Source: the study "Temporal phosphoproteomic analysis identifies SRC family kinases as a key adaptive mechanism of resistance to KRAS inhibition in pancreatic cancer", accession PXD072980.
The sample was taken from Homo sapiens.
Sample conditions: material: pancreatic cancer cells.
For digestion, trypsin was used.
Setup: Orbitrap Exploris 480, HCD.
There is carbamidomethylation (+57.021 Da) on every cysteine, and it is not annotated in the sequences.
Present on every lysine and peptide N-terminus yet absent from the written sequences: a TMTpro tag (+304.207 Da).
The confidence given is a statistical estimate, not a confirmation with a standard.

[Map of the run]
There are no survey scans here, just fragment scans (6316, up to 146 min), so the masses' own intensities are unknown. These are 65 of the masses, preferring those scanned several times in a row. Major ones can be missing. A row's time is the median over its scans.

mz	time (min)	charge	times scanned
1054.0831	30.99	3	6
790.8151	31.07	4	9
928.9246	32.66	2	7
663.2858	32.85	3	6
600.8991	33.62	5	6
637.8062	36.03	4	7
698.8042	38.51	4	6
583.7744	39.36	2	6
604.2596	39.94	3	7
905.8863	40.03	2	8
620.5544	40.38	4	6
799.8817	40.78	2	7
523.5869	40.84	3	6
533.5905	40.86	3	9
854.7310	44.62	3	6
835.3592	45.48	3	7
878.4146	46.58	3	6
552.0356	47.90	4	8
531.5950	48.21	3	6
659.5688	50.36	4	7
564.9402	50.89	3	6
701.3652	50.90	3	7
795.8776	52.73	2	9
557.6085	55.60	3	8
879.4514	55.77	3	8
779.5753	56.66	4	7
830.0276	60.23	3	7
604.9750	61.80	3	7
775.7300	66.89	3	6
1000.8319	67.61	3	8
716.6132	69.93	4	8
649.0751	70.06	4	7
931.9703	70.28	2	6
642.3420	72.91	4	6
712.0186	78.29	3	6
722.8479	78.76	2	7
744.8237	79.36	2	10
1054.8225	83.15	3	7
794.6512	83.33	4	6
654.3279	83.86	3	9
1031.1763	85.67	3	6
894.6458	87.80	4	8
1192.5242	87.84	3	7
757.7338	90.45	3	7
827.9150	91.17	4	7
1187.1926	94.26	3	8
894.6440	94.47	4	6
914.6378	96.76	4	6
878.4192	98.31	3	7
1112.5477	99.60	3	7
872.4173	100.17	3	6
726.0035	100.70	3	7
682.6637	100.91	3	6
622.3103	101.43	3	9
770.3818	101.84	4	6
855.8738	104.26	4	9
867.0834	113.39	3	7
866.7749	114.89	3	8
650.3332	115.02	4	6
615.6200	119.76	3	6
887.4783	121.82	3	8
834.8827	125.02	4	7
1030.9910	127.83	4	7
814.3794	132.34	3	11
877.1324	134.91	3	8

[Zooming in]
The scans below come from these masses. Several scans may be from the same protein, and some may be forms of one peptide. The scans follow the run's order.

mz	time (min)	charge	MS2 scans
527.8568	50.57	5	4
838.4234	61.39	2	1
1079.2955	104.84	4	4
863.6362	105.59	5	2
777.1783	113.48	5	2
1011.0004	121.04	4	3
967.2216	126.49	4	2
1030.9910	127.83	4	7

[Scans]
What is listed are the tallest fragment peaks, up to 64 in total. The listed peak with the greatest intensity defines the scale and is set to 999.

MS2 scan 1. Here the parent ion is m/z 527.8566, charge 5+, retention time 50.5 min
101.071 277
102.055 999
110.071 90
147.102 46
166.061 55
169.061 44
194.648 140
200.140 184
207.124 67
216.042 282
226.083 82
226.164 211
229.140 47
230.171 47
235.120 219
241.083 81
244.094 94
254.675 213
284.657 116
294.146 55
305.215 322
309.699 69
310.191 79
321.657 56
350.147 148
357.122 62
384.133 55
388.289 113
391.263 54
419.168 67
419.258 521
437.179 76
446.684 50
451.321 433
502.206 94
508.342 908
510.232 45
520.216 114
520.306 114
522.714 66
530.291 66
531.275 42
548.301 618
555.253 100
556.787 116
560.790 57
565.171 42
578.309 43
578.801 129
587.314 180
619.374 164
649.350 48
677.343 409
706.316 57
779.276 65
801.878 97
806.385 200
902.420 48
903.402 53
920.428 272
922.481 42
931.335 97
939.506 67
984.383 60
Proposed sequence: NEEENIY(ph)SVPHDSTQGK
Match confidence: 0.85
Alternative assignments: NEEENIYS(ph)VPHDSTQGK, 0.15
The fragments leave the site open.
From: Rho GTPase-activating protein 35 (ARHGAP35, Q9NRY4)
Ion assignments under the best match: 451.32 y1, 226.16 y1++, 508.34 y2, 254.68 y2++, 939.51 y6, 587.31 y8++, 801.88 y11++, 419.26 b1, 548.30 b2, 677.34 b3, 806.39 b4, 920.43 b5, 619.37 y3-NH3, 310.19 y3-NH3++, 922.48 y6-NH3, 578.31 y8-H2O++, 578.80 y8-NH3++, 530.29 b2-H2O, 531.28 b2-NH3, 902.42 b5-H2O, 903.40 b5-NH3, 391.26 a1, 520.31 a2, 649.35 a3, 207.12 internal PH-CO, 226.08 internal EN-H2O, 235.12 internal PH, 244.09 internal EN, 350.15 internal PHD, 357.12 internal IY(ph), 437.18 internal PHDS, 101.07 imm Q, 102.06 imm E, 110.07 imm H, 216.04 imm Y(ph), 305.22 whole tag

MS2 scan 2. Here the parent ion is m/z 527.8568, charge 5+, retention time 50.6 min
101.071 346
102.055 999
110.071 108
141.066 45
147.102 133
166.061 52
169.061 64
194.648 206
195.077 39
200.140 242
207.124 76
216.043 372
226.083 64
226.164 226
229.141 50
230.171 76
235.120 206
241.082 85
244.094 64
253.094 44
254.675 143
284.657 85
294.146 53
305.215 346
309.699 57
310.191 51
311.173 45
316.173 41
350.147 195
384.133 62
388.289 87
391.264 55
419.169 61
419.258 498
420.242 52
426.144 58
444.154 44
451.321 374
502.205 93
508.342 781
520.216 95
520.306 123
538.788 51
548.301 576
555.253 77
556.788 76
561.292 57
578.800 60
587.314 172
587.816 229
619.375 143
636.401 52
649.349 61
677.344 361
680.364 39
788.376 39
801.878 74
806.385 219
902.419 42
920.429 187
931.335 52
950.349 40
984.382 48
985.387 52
Same precursor as scan 1 and at about the same time. Shared peaks include that scan's b4, b5, y1, y1++, y2, y2++, y8++ and y11++.
Proposed sequence: NEEENIY(ph)SVPHDSTQGK
Match confidence: 0.90
Alternative assignments: NEEENIYS(ph)VPHDSTQGK, 0.05
The fragments leave the site open.
From: Rho GTPase-activating protein 35 (ARHGAP35, Q9NRY4)
Ion assignments under the best match: 451.32 y1, 226.16 y1++, 508.34 y2, 254.68 y2++, 636.40 y3, 538.79 y7++, 587.31 y8++, 680.36 y10++, 801.88 y11++, 419.26 b1, 548.30 b2, 677.34 b3, 806.39 b4, 920.43 b5, 619.38 y3-NH3, 310.19 y3-NH3++, 578.80 y8-NH3++, 788.38 b4-H2O, 902.42 b5-H2O, 391.26 a1, 520.31 a2, 649.35 a3, 207.12 internal PH-CO, 226.08 internal EN-H2O, 235.12 internal PH, 244.09 internal EN, 253.09 internal HD, 350.15 internal PHD, 426.14 internal IY(ph)S-H2O, 444.15 internal IY(ph)S, 101.07 imm Q, 102.06 imm E, 110.07 imm H, 216.04 imm Y(ph), 305.22 whole tag, 587.82 y8++ 13C

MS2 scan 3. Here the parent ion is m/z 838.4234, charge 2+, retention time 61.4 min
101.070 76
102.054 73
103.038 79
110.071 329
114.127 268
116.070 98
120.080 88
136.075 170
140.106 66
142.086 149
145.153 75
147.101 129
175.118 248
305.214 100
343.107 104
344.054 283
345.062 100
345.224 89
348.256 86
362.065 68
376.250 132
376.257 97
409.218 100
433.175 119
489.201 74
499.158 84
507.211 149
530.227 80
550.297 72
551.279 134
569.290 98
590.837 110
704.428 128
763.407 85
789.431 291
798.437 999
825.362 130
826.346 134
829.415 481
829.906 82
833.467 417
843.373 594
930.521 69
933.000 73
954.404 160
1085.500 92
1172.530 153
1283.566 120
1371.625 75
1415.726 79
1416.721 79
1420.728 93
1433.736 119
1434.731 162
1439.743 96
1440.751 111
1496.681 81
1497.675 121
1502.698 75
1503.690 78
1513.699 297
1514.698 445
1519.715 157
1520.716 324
Proposed sequence: AQSLEPY(ph)GTGLR
Match confidence: 0.99
From: KN motif and ankyrin repeat domain-containing protein 2 (KANK2, Q63ZY3)
Ion assignments: 175.12 y1, 345.22 y3, 843.37 y7, 1085.50 y9, 1172.53 y10, 376.25 b1, 704.43 b4, 833.47 b5, 930.52 b6, 825.36 y7-H2O, 826.35 y7-NH3, 954.40 y8-H2O, 1283.57 y11-NH3, 348.26 a1, 789.43 precursor-H3PO4++, 829.42 precursor-H2O++, 829.91 precursor-NH3++, 499.16 internal PY(ph)GT, 101.07 imm Q, 102.05 imm E, 136.08 imm Y, 305.21 whole tag

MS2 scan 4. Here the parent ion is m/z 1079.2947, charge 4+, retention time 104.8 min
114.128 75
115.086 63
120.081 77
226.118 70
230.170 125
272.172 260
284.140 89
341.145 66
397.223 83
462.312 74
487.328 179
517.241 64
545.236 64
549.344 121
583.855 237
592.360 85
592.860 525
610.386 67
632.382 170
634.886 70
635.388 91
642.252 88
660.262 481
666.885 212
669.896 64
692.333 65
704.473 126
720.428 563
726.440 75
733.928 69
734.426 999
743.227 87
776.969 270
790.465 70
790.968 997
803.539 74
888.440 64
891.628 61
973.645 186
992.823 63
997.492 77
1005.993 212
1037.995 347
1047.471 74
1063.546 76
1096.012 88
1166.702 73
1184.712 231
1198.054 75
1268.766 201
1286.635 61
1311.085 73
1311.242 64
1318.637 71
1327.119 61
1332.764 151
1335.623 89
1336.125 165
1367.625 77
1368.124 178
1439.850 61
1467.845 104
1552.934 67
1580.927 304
Proposed sequence: KSVSSSPWLPQDGFDPSDY(ph)AEPM(ox)DAVVKPR
Match confidence: 0.90
From: Rho GTPase-activating protein 35 (ARHGAP35, Q9NRY4)
Ion assignments: 272.17 y2, 704.47 y3, 803.54 y4, 973.65 y6, 487.33 y6++, 1332.76 y9, 666.89 y9++, 888.44 y12++, 1038.00 y15++, 692.33 y15+++, 1367.63 y21++, 462.31 b3++, 549.34 b5++, 1184.71 b6, 592.86 b6++, 1467.85 b8, 734.43 b8++, 1580.93 b9, 790.97 b9++, 1268.77 y9-CH4SO, 634.89 y9-CH4SO++, 1005.99 y15-CH4SO++, 1335.62 y21-CH4SO++, 1166.70 b6-H2O, 583.86 b6-H2O++, 632.38 b7-H2O++, 1439.85 a8, 1552.93 a9, 226.12 internal PQ, 284.14 internal PW, 341.15 internal PQD, 397.22 internal PWL, 545.24 internal PQDGF, 660.26 internal PQDGFD, 743.23 internal PSDY(ph)AE, 120.08 imm F, 635.39 y9-CH4SO++ 13C, 1336.13 y21-CH4SO++ 13C, 1368.12 y21++ 13C

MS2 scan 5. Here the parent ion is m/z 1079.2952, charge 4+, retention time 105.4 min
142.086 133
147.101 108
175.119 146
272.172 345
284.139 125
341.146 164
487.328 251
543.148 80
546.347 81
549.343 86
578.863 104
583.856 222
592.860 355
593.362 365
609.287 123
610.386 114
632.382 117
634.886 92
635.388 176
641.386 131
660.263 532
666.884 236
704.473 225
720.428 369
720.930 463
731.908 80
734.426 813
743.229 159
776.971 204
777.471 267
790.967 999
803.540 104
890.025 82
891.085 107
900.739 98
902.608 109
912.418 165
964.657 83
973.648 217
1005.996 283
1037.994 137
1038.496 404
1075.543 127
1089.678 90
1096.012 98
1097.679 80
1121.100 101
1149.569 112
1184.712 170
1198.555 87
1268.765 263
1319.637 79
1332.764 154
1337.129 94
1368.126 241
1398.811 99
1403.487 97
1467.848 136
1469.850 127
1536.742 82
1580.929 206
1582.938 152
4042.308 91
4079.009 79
The same precursor as scan 4. The peaks in common include scan 4's y2, y3, y4, y6, y6++, y9, y9++ and y15++.
Proposed sequence: KSVSSSPWLPQDGFDPSDY(ph)AEPM(ox)DAVVKPR
Match confidence: 0.85
From: Rho GTPase-activating protein 35 (ARHGAP35, Q9NRY4)
Ion assignments: 175.12 y1, 272.17 y2, 704.47 y3, 803.54 y4, 902.61 y5, 973.65 y6, 487.33 y6++, 1332.76 y9, 666.88 y9++, 1037.99 y15++, 1097.68 b5, 549.34 b5++, 1184.71 b6, 592.86 b6++, 641.39 b7++, 1467.85 b8, 734.43 b8++, 1580.93 b9, 790.97 b9++, 1268.77 y9-CH4SO, 634.89 y9-CH4SO++, 1006.00 y15-CH4SO++, 583.86 b6-H2O++, 632.38 b7-H2O++, 284.14 internal PW, 341.15 internal PQD, 543.15 internal PSDY(ph), 660.26 internal PQDGFD, 743.23 internal PSDY(ph)AE, 593.36 b6++ 13C

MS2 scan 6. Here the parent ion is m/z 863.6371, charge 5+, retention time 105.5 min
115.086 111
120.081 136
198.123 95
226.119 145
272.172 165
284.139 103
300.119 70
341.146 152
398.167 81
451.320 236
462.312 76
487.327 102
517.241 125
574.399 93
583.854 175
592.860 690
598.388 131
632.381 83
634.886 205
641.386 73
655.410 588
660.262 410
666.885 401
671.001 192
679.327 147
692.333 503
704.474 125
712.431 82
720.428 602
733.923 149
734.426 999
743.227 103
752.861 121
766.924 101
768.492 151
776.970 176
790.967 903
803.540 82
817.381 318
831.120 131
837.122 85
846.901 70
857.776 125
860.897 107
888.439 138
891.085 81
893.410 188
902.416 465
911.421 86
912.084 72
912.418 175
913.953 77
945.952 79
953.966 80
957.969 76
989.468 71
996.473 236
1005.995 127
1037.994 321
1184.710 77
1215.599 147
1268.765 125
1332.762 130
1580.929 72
Same neutral mass as scan 4, at another charge. The peaks in common include scan 4's y3, y4, y6++, y9, y9++, y12++, y15++ and y15+++.
Proposed sequence: KSVSSSPWLPQDGFDPSDY(ph)AEPM(ox)DAVVKPR
Match confidence: 0.99
From: Rho GTPase-activating protein 35 (ARHGAP35, Q9NRY4)
Ion assignments: 272.17 y2, 704.47 y3, 803.54 y4, 487.33 y6++, 1332.76 y9, 666.89 y9++, 766.92 y11++, 888.44 y12++, 945.95 y13++, 989.47 y14++, 1037.99 y15++, 692.33 y15+++, 912.08 y21+++, 462.31 b3++, 1184.71 b6, 592.86 b6++, 641.39 b7++, 734.43 b8++, 1580.93 b9, 790.97 b9++, 1268.77 y9-CH4SO, 634.89 y9-CH4SO++, 913.95 y13-CH4SO++, 1006.00 y15-CH4SO++, 583.85 b6-H2O++, 632.38 b7-H2O++, 198.12 internal PQ-CO, 226.12 internal PQ, 284.14 internal PW, 300.12 internal DPS, 341.15 internal PQD, 398.17 internal PQDG, 660.26 internal PQDGFD, 743.23 internal PSDY(ph)AE, 120.08 imm F, 912.42 y21+++ 13C

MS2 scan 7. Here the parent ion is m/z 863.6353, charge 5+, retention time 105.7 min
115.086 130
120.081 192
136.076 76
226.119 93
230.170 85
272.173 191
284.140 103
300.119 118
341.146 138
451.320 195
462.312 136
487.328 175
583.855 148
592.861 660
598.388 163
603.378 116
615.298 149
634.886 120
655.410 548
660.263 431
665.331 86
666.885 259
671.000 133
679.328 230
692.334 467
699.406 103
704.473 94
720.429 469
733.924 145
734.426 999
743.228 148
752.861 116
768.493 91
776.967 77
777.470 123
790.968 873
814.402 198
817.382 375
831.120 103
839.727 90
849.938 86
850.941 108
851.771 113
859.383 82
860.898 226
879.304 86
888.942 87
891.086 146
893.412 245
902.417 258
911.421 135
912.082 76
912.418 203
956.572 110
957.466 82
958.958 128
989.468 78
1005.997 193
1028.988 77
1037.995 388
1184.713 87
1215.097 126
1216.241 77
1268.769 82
The same precursor as scan 6 and at about the same time. The peaks in common include that scan's y2, y3, y6++, y9++, y14++, y15++, y15+++ and y21+++.
Proposed sequence: KSVSSSPWLPQDGFDPSDY(ph)AEPM(ox)DAVVKPR
Match confidence: 0.90
From: Rho GTPase-activating protein 35 (ARHGAP35, Q9NRY4)
Ion assignments: 272.17 y2, 704.47 y3, 487.33 y6++, 666.89 y9++, 989.47 y14++, 1038.00 y15++, 692.33 y15+++, 912.08 y21+++, 462.31 b3++, 1184.71 b6, 592.86 b6++, 734.43 b8++, 790.97 b9++, 1268.77 y9-CH4SO, 634.89 y9-CH4SO++, 957.47 y14-CH4SO++, 1006.00 y15-CH4SO++, 1028.99 y15-H2O++, 583.86 b6-H2O++, 226.12 internal PQ, 284.14 internal PW, 300.12 internal DPS, 341.15 internal PQD, 660.26 internal PQDGFD, 743.23 internal PSDY(ph)AE, 120.08 imm F, 136.08 imm Y, 912.42 y21+++ 13C

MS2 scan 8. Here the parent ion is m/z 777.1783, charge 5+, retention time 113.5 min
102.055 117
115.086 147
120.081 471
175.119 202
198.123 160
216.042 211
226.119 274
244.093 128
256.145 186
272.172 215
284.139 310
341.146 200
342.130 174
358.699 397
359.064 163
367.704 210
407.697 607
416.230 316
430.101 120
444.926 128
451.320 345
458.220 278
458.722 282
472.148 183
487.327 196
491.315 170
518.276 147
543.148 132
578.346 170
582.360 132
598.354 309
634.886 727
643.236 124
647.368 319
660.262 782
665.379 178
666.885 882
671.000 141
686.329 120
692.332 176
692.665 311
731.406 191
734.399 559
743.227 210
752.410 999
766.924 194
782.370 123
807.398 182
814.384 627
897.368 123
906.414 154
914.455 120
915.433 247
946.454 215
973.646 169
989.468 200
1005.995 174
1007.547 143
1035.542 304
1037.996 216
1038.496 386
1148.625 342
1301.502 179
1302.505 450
Against scan 7, the neutral mass is about 432.28 Da lighter. The peaks in common include scan 7's y2, y6++, y9++, y14++, y15++ and y15+++. Shifted by that mass: scan 7's b6 to 752.41 (b5 here).
Proposed sequence: SVSSSPWLPQDGFDPSDY(ph)AEPM(ox)DAVVKPR
Match confidence: 0.98
From: Rho GTPase-activating protein 35 (ARHGAP35, Q9NRY4)
Ion assignments: 175.12 y1, 272.17 y2, 973.65 y6, 487.33 y6++, 666.89 y9++, 444.93 y9+++, 731.41 y10++, 766.92 y11++, 989.47 y14++, 1038.00 y15++, 692.33 y15+++, 491.32 b2, 578.35 b3, 665.38 b4, 752.41 b5, 1035.54 b7, 1148.63 b8, 634.89 y9-CH4SO++, 1006.00 y15-CH4SO++, 647.37 b4-H2O, 734.40 b5-H2O, 1007.55 a7, 341.15 internal PQD, 430.10 internal DY(ph)A, 543.15 internal PSDY(ph), 660.26 internal PQDGFD, 743.23 internal PSDY(ph)AE, 102.06 imm E, 120.08 imm F, 216.04 imm Y(ph), 692.67 y15+++ 13C, 1038.50 y15++ 13C

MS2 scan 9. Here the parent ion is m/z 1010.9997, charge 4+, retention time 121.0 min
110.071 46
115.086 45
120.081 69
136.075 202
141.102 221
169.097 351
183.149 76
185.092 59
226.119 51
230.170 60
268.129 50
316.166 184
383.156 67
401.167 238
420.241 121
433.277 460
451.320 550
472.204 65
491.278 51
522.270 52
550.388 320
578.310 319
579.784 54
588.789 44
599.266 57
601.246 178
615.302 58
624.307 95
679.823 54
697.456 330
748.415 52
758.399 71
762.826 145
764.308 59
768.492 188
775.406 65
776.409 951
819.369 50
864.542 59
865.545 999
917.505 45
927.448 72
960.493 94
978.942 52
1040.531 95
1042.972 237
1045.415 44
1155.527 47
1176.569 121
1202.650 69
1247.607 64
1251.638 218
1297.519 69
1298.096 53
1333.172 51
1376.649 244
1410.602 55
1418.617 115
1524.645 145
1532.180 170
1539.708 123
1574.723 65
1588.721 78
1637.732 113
Proposed sequence: DASPTPSTDAEYPANGSGADRIY(ph)DLNIPAFVK
Match confidence: 0.85
Alternative assignments: DASPTPSTDAEYPANGS(ph)GADRIYDLNIPAFVK, 0.10
The fragments leave the site open.
From: Cytoplasmic protein NCK2 (NCK2, O43639)
Ion assignments under the best match: 451.32 y1, 550.39 y2, 697.46 y3, 768.49 y4, 865.55 y5, 433.28 y5++, 1251.64 y20++, 1333.17 y21++, 420.24 b1, 491.28 b2, 578.31 b3, 776.41 b5, 960.49 b7, 1176.57 b9, 1247.61 b10, 1376.65 b11, 1539.71 b12, 1418.62 b24++, 1532.18 b26++, 1588.72 b27++, 758.40 b5-H2O, 748.42 a5, 141.10 internal PA-CO, 169.10 internal PA, 185.09 internal SP, 316.17 internal PAF, 401.17 internal PSTD, 472.20 internal PSTDA, 599.27 internal PTPSTD, 601.25 internal PSTDAE, 120.08 imm F, 136.08 imm Y

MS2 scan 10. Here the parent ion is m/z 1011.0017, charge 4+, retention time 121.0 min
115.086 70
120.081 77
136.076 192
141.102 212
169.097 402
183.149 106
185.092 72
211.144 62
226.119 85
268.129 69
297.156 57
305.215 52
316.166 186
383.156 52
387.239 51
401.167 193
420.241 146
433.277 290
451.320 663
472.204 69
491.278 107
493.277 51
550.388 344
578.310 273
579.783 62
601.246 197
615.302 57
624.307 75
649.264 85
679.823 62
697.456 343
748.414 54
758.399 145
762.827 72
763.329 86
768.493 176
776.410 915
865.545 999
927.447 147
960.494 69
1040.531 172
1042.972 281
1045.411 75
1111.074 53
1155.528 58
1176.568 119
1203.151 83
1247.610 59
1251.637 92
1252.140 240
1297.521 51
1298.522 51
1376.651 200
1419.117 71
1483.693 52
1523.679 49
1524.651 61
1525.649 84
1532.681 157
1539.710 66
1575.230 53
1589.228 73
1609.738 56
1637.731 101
The same precursor as scan 9 and at about the same time. Recurring here: scan 9's b12, y1, y2, y3, y4, y5, y5++ and y20++.
Proposed sequence: DASPTPSTDAEYPANGSGADRIY(ph)DLNIPAFVK
Match confidence: 0.75
Alternative assignments: DASPTPSTDAEYPANGS(ph)GADRIYDLNIPAFVK, 0.15
The fragments leave the site open.
From: Cytoplasmic protein NCK2 (NCK2, O43639)
Ion assignments under the best match: 451.32 y1, 550.39 y2, 697.46 y3, 768.49 y4, 865.55 y5, 433.28 y5++, 1251.64 y20++, 420.24 b1, 491.28 b2, 578.31 b3, 776.41 b5, 960.49 b7, 1176.57 b9, 1247.61 b10, 1376.65 b11, 1539.71 b12, 758.40 b5-H2O, 1523.68 b26-NH3++, 748.41 a5, 141.10 internal PA-CO, 169.10 internal PA, 183.15 internal IP-CO, 185.09 internal SP, 211.14 internal IP, 316.17 internal PAF, 401.17 internal PSTD, 472.20 internal PSTDA, 601.25 internal PSTDAE, 120.08 imm F, 136.08 imm Y, 305.22 whole tag, 1252.14 y20++ 13C

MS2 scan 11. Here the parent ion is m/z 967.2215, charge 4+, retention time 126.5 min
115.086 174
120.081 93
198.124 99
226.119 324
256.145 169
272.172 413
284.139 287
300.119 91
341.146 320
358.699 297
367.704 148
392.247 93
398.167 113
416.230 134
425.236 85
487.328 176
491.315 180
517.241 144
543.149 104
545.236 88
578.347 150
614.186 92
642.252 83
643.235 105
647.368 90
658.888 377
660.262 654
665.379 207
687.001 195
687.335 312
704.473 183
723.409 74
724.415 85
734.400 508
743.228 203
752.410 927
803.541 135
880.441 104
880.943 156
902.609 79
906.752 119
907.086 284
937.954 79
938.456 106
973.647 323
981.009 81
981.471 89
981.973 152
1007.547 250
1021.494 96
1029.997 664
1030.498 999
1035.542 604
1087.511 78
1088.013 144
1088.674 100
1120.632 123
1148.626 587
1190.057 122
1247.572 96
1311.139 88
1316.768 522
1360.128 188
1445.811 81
Relative to scan 8, this peptide measures about 16.00 Da lighter. Shared peaks include that scan's b3, b4, b5, b7, b8, y2, y6 and y6++. Shifted by that mass, divided by the ion's charge: that scan's y9++ to 658.89, y10++ to 723.41, y14++ to 981.47, y15++ to 1030.00, y15+++ to 687.00.
Proposed sequence: SVSSSPWLPQDGFDPSDY(ph)AEPMDAVVKPR
Match confidence: 0.99
From: Rho GTPase-activating protein 35 (ARHGAP35, Q9NRY4)
Ion assignments: 272.17 y2, 704.47 y3, 803.54 y4, 902.61 y5, 973.65 y6, 487.33 y6++, 1088.67 y7, 1316.77 y9, 658.89 y9++, 1445.81 y10, 723.41 y10++, 880.44 y12++, 937.95 y13++, 981.47 y14++, 1030.00 y15++, 687.00 y15+++, 1087.51 y16++, 906.75 y21+++, 392.25 b1, 491.32 b2, 578.35 b3, 665.38 b4, 752.41 b5, 1035.54 b7, 1148.63 b8, 1021.49 y15-NH3++, 647.37 b4-H2O, 734.40 b5-H2O, 724.42 a5, 1007.55 a7, 1120.63 a8, 198.12 internal PQ-CO, 226.12 internal PQ, 256.15 internal PW-CO, 284.14 internal PW, 300.12 internal DPS, 341.15 internal PQD, 398.17 internal PQDG, 543.15 internal PSDY(ph), 545.24 internal PQDGF, 614.19 internal PSDY(ph)A, 660.26 internal PQDGFD, 743.23 internal PSDY(ph)AE, 120.08 imm F, 687.34 y15+++ 13C, 880.94 y12++ 13C, 907.09 y21+++ 13C, 938.46 y13++ 13C, 981.97 y14++ 13C, 1030.50 y15++ 13C, 1088.01 y16++ 13C

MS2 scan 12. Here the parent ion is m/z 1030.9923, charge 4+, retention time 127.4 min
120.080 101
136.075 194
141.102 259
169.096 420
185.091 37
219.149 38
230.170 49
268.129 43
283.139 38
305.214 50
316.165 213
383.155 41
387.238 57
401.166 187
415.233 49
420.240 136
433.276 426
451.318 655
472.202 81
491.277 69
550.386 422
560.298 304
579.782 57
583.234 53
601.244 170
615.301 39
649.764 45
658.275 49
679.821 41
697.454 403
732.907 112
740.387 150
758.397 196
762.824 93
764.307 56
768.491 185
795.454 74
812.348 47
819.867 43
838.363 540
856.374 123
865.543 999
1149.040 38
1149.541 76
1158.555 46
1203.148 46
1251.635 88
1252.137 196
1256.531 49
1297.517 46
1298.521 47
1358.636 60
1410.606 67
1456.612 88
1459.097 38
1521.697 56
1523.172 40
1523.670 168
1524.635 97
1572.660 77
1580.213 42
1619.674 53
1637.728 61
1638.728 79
Against scan 9, the neutral mass is about 79.97 Da heavier. Recurring here: that scan's b2, y1, y2, y3, y4, y5, y5++ and y20++. Shifted by that mass: that scan's b3 to 658.28, b5 to 856.37, b9 to 1256.53, b11 to 1456.61, b12 to 1619.67.
Proposed sequence: DAS(ph)PTPSTDAEYPANGSGADRIY(ph)DLNIPAFVK
Match confidence: 0.80
Alternative assignments: DAS(ph)PTPSTDAEYPANGS(ph)GADRIYDLNIPAFVK, 0.10
The fragments leave the site open.
From: Cytoplasmic protein NCK2 (NCK2, O43639)
Ion assignments under the best match: 451.32 y1, 550.39 y2, 697.45 y3, 768.49 y4, 865.54 y5, 433.28 y5++, 1251.64 y20++, 420.24 b1, 491.28 b2, 658.28 b3, 856.37 b5, 1256.53 b9, 1456.61 b11, 1619.67 b12, 560.30 b3-H3PO4, 758.40 b5-H3PO4, 838.36 b5-H2O, 1158.56 b9-H3PO4, 1358.64 b11-H3PO4, 1521.70 b12-H3PO4, 1523.17 b26-H3PO4++, 141.10 internal PA-CO, 169.10 internal PA, 185.09 internal PS, 283.14 internal PAN, 316.17 internal PAF, 401.17 internal PSTD, 415.23 internal PAFV, 472.20 internal PSTDA, 601.24 internal PSTDAE, 120.08 imm F, 136.08 imm Y, 305.21 whole tag, 1252.14 y20++ 13C

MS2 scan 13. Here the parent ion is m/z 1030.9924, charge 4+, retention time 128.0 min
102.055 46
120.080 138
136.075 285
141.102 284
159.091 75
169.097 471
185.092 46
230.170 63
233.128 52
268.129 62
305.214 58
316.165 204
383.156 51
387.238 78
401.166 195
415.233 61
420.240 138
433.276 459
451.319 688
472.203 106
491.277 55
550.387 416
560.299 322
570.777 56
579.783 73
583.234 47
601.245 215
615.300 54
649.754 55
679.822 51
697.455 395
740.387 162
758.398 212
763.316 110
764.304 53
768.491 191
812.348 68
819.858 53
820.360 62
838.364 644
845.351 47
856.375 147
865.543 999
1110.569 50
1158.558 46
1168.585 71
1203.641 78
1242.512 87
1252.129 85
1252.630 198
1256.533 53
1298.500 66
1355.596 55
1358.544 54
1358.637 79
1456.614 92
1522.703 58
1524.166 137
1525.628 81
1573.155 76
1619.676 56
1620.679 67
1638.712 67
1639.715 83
Relative to scan 9, the neutral mass is about 79.97 Da heavier. Recurring here: scan 9's b1, b2, y1, y2, y3, y4, y5 and y5++. Moved by the same mass: that scan's b5 to 856.38, b9 to 1256.53, b11 to 1456.61, b12 to 1619.68.
Proposed sequence: DAS(ph)PTPSTDAEYPANGSGADRIY(ph)DLNIPAFVK
Match confidence: 0.80
Alternative assignments: DAS(ph)PTPSTDAEYPANGS(ph)GADRIYDLNIPAFVK, 0.05
The fragments leave the site open.
From: Cytoplasmic protein NCK2 (NCK2, O43639)
Ion assignments under the best match: 451.32 y1, 550.39 y2, 697.46 y3, 768.49 y4, 865.54 y5, 433.28 y5++, 1110.57 y17++, 420.24 b1, 491.28 b2, 856.38 b5, 1256.53 b9, 1456.61 b11, 1619.68 b12, 560.30 b3-H3PO4, 758.40 b5-H3PO4, 838.36 b5-H2O, 1158.56 b9-H3PO4, 1358.64 b11-H3PO4, 141.10 internal PA-CO, 169.10 internal PA, 185.09 internal PS, 316.17 internal PAF, 401.17 internal PSTD, 415.23 internal PAFV, 472.20 internal PSTDA, 601.25 internal PSTDAE, 102.06 imm E, 120.08 imm F, 136.08 imm Y, 305.21 whole tag, 1620.68 b12 13C

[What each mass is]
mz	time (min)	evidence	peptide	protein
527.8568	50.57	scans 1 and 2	NEEENIY(ph)SVPHDSTQGK (site uncertain)	ARHGAP35
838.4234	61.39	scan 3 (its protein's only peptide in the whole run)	AQSLEPY(ph)GTGLR	KANK2 (rests on one peptide)
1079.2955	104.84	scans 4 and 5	KSVSSSPWLPQDGFDPSDY(ph)AEPM(ox)DAVVKPR	ARHGAP35
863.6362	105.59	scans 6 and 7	KSVSSSPWLPQDGFDPSDY(ph)AEPM(ox)DAVVKPR	ARHGAP35
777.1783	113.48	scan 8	SVSSSPWLPQDGFDPSDY(ph)AEPM(ox)DAVVKPR	ARHGAP35
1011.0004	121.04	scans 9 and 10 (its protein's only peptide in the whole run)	DASPTPSTDAEYPANGSGADRIY(ph)DLNIPAFVK (site uncertain)	NCK2 (rests on one peptide)
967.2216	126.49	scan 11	SVSSSPWLPQDGFDPSDY(ph)AEPMDAVVKPR	ARHGAP35
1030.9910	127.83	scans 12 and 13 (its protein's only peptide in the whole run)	DAS(ph)PTPSTDAEYPANGSGADRIY(ph)DLNIPAFVK (site uncertain)	NCK2 (rests on one peptide)

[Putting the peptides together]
- Scans 1, 2, 4, 5, 6, 7, 8 and 11: 3 peptides of Rho GTPase-activating protein 35 (ARHGAP35, Q9NRY4). These scans cover residues 1069-1115 of its 1499 residues.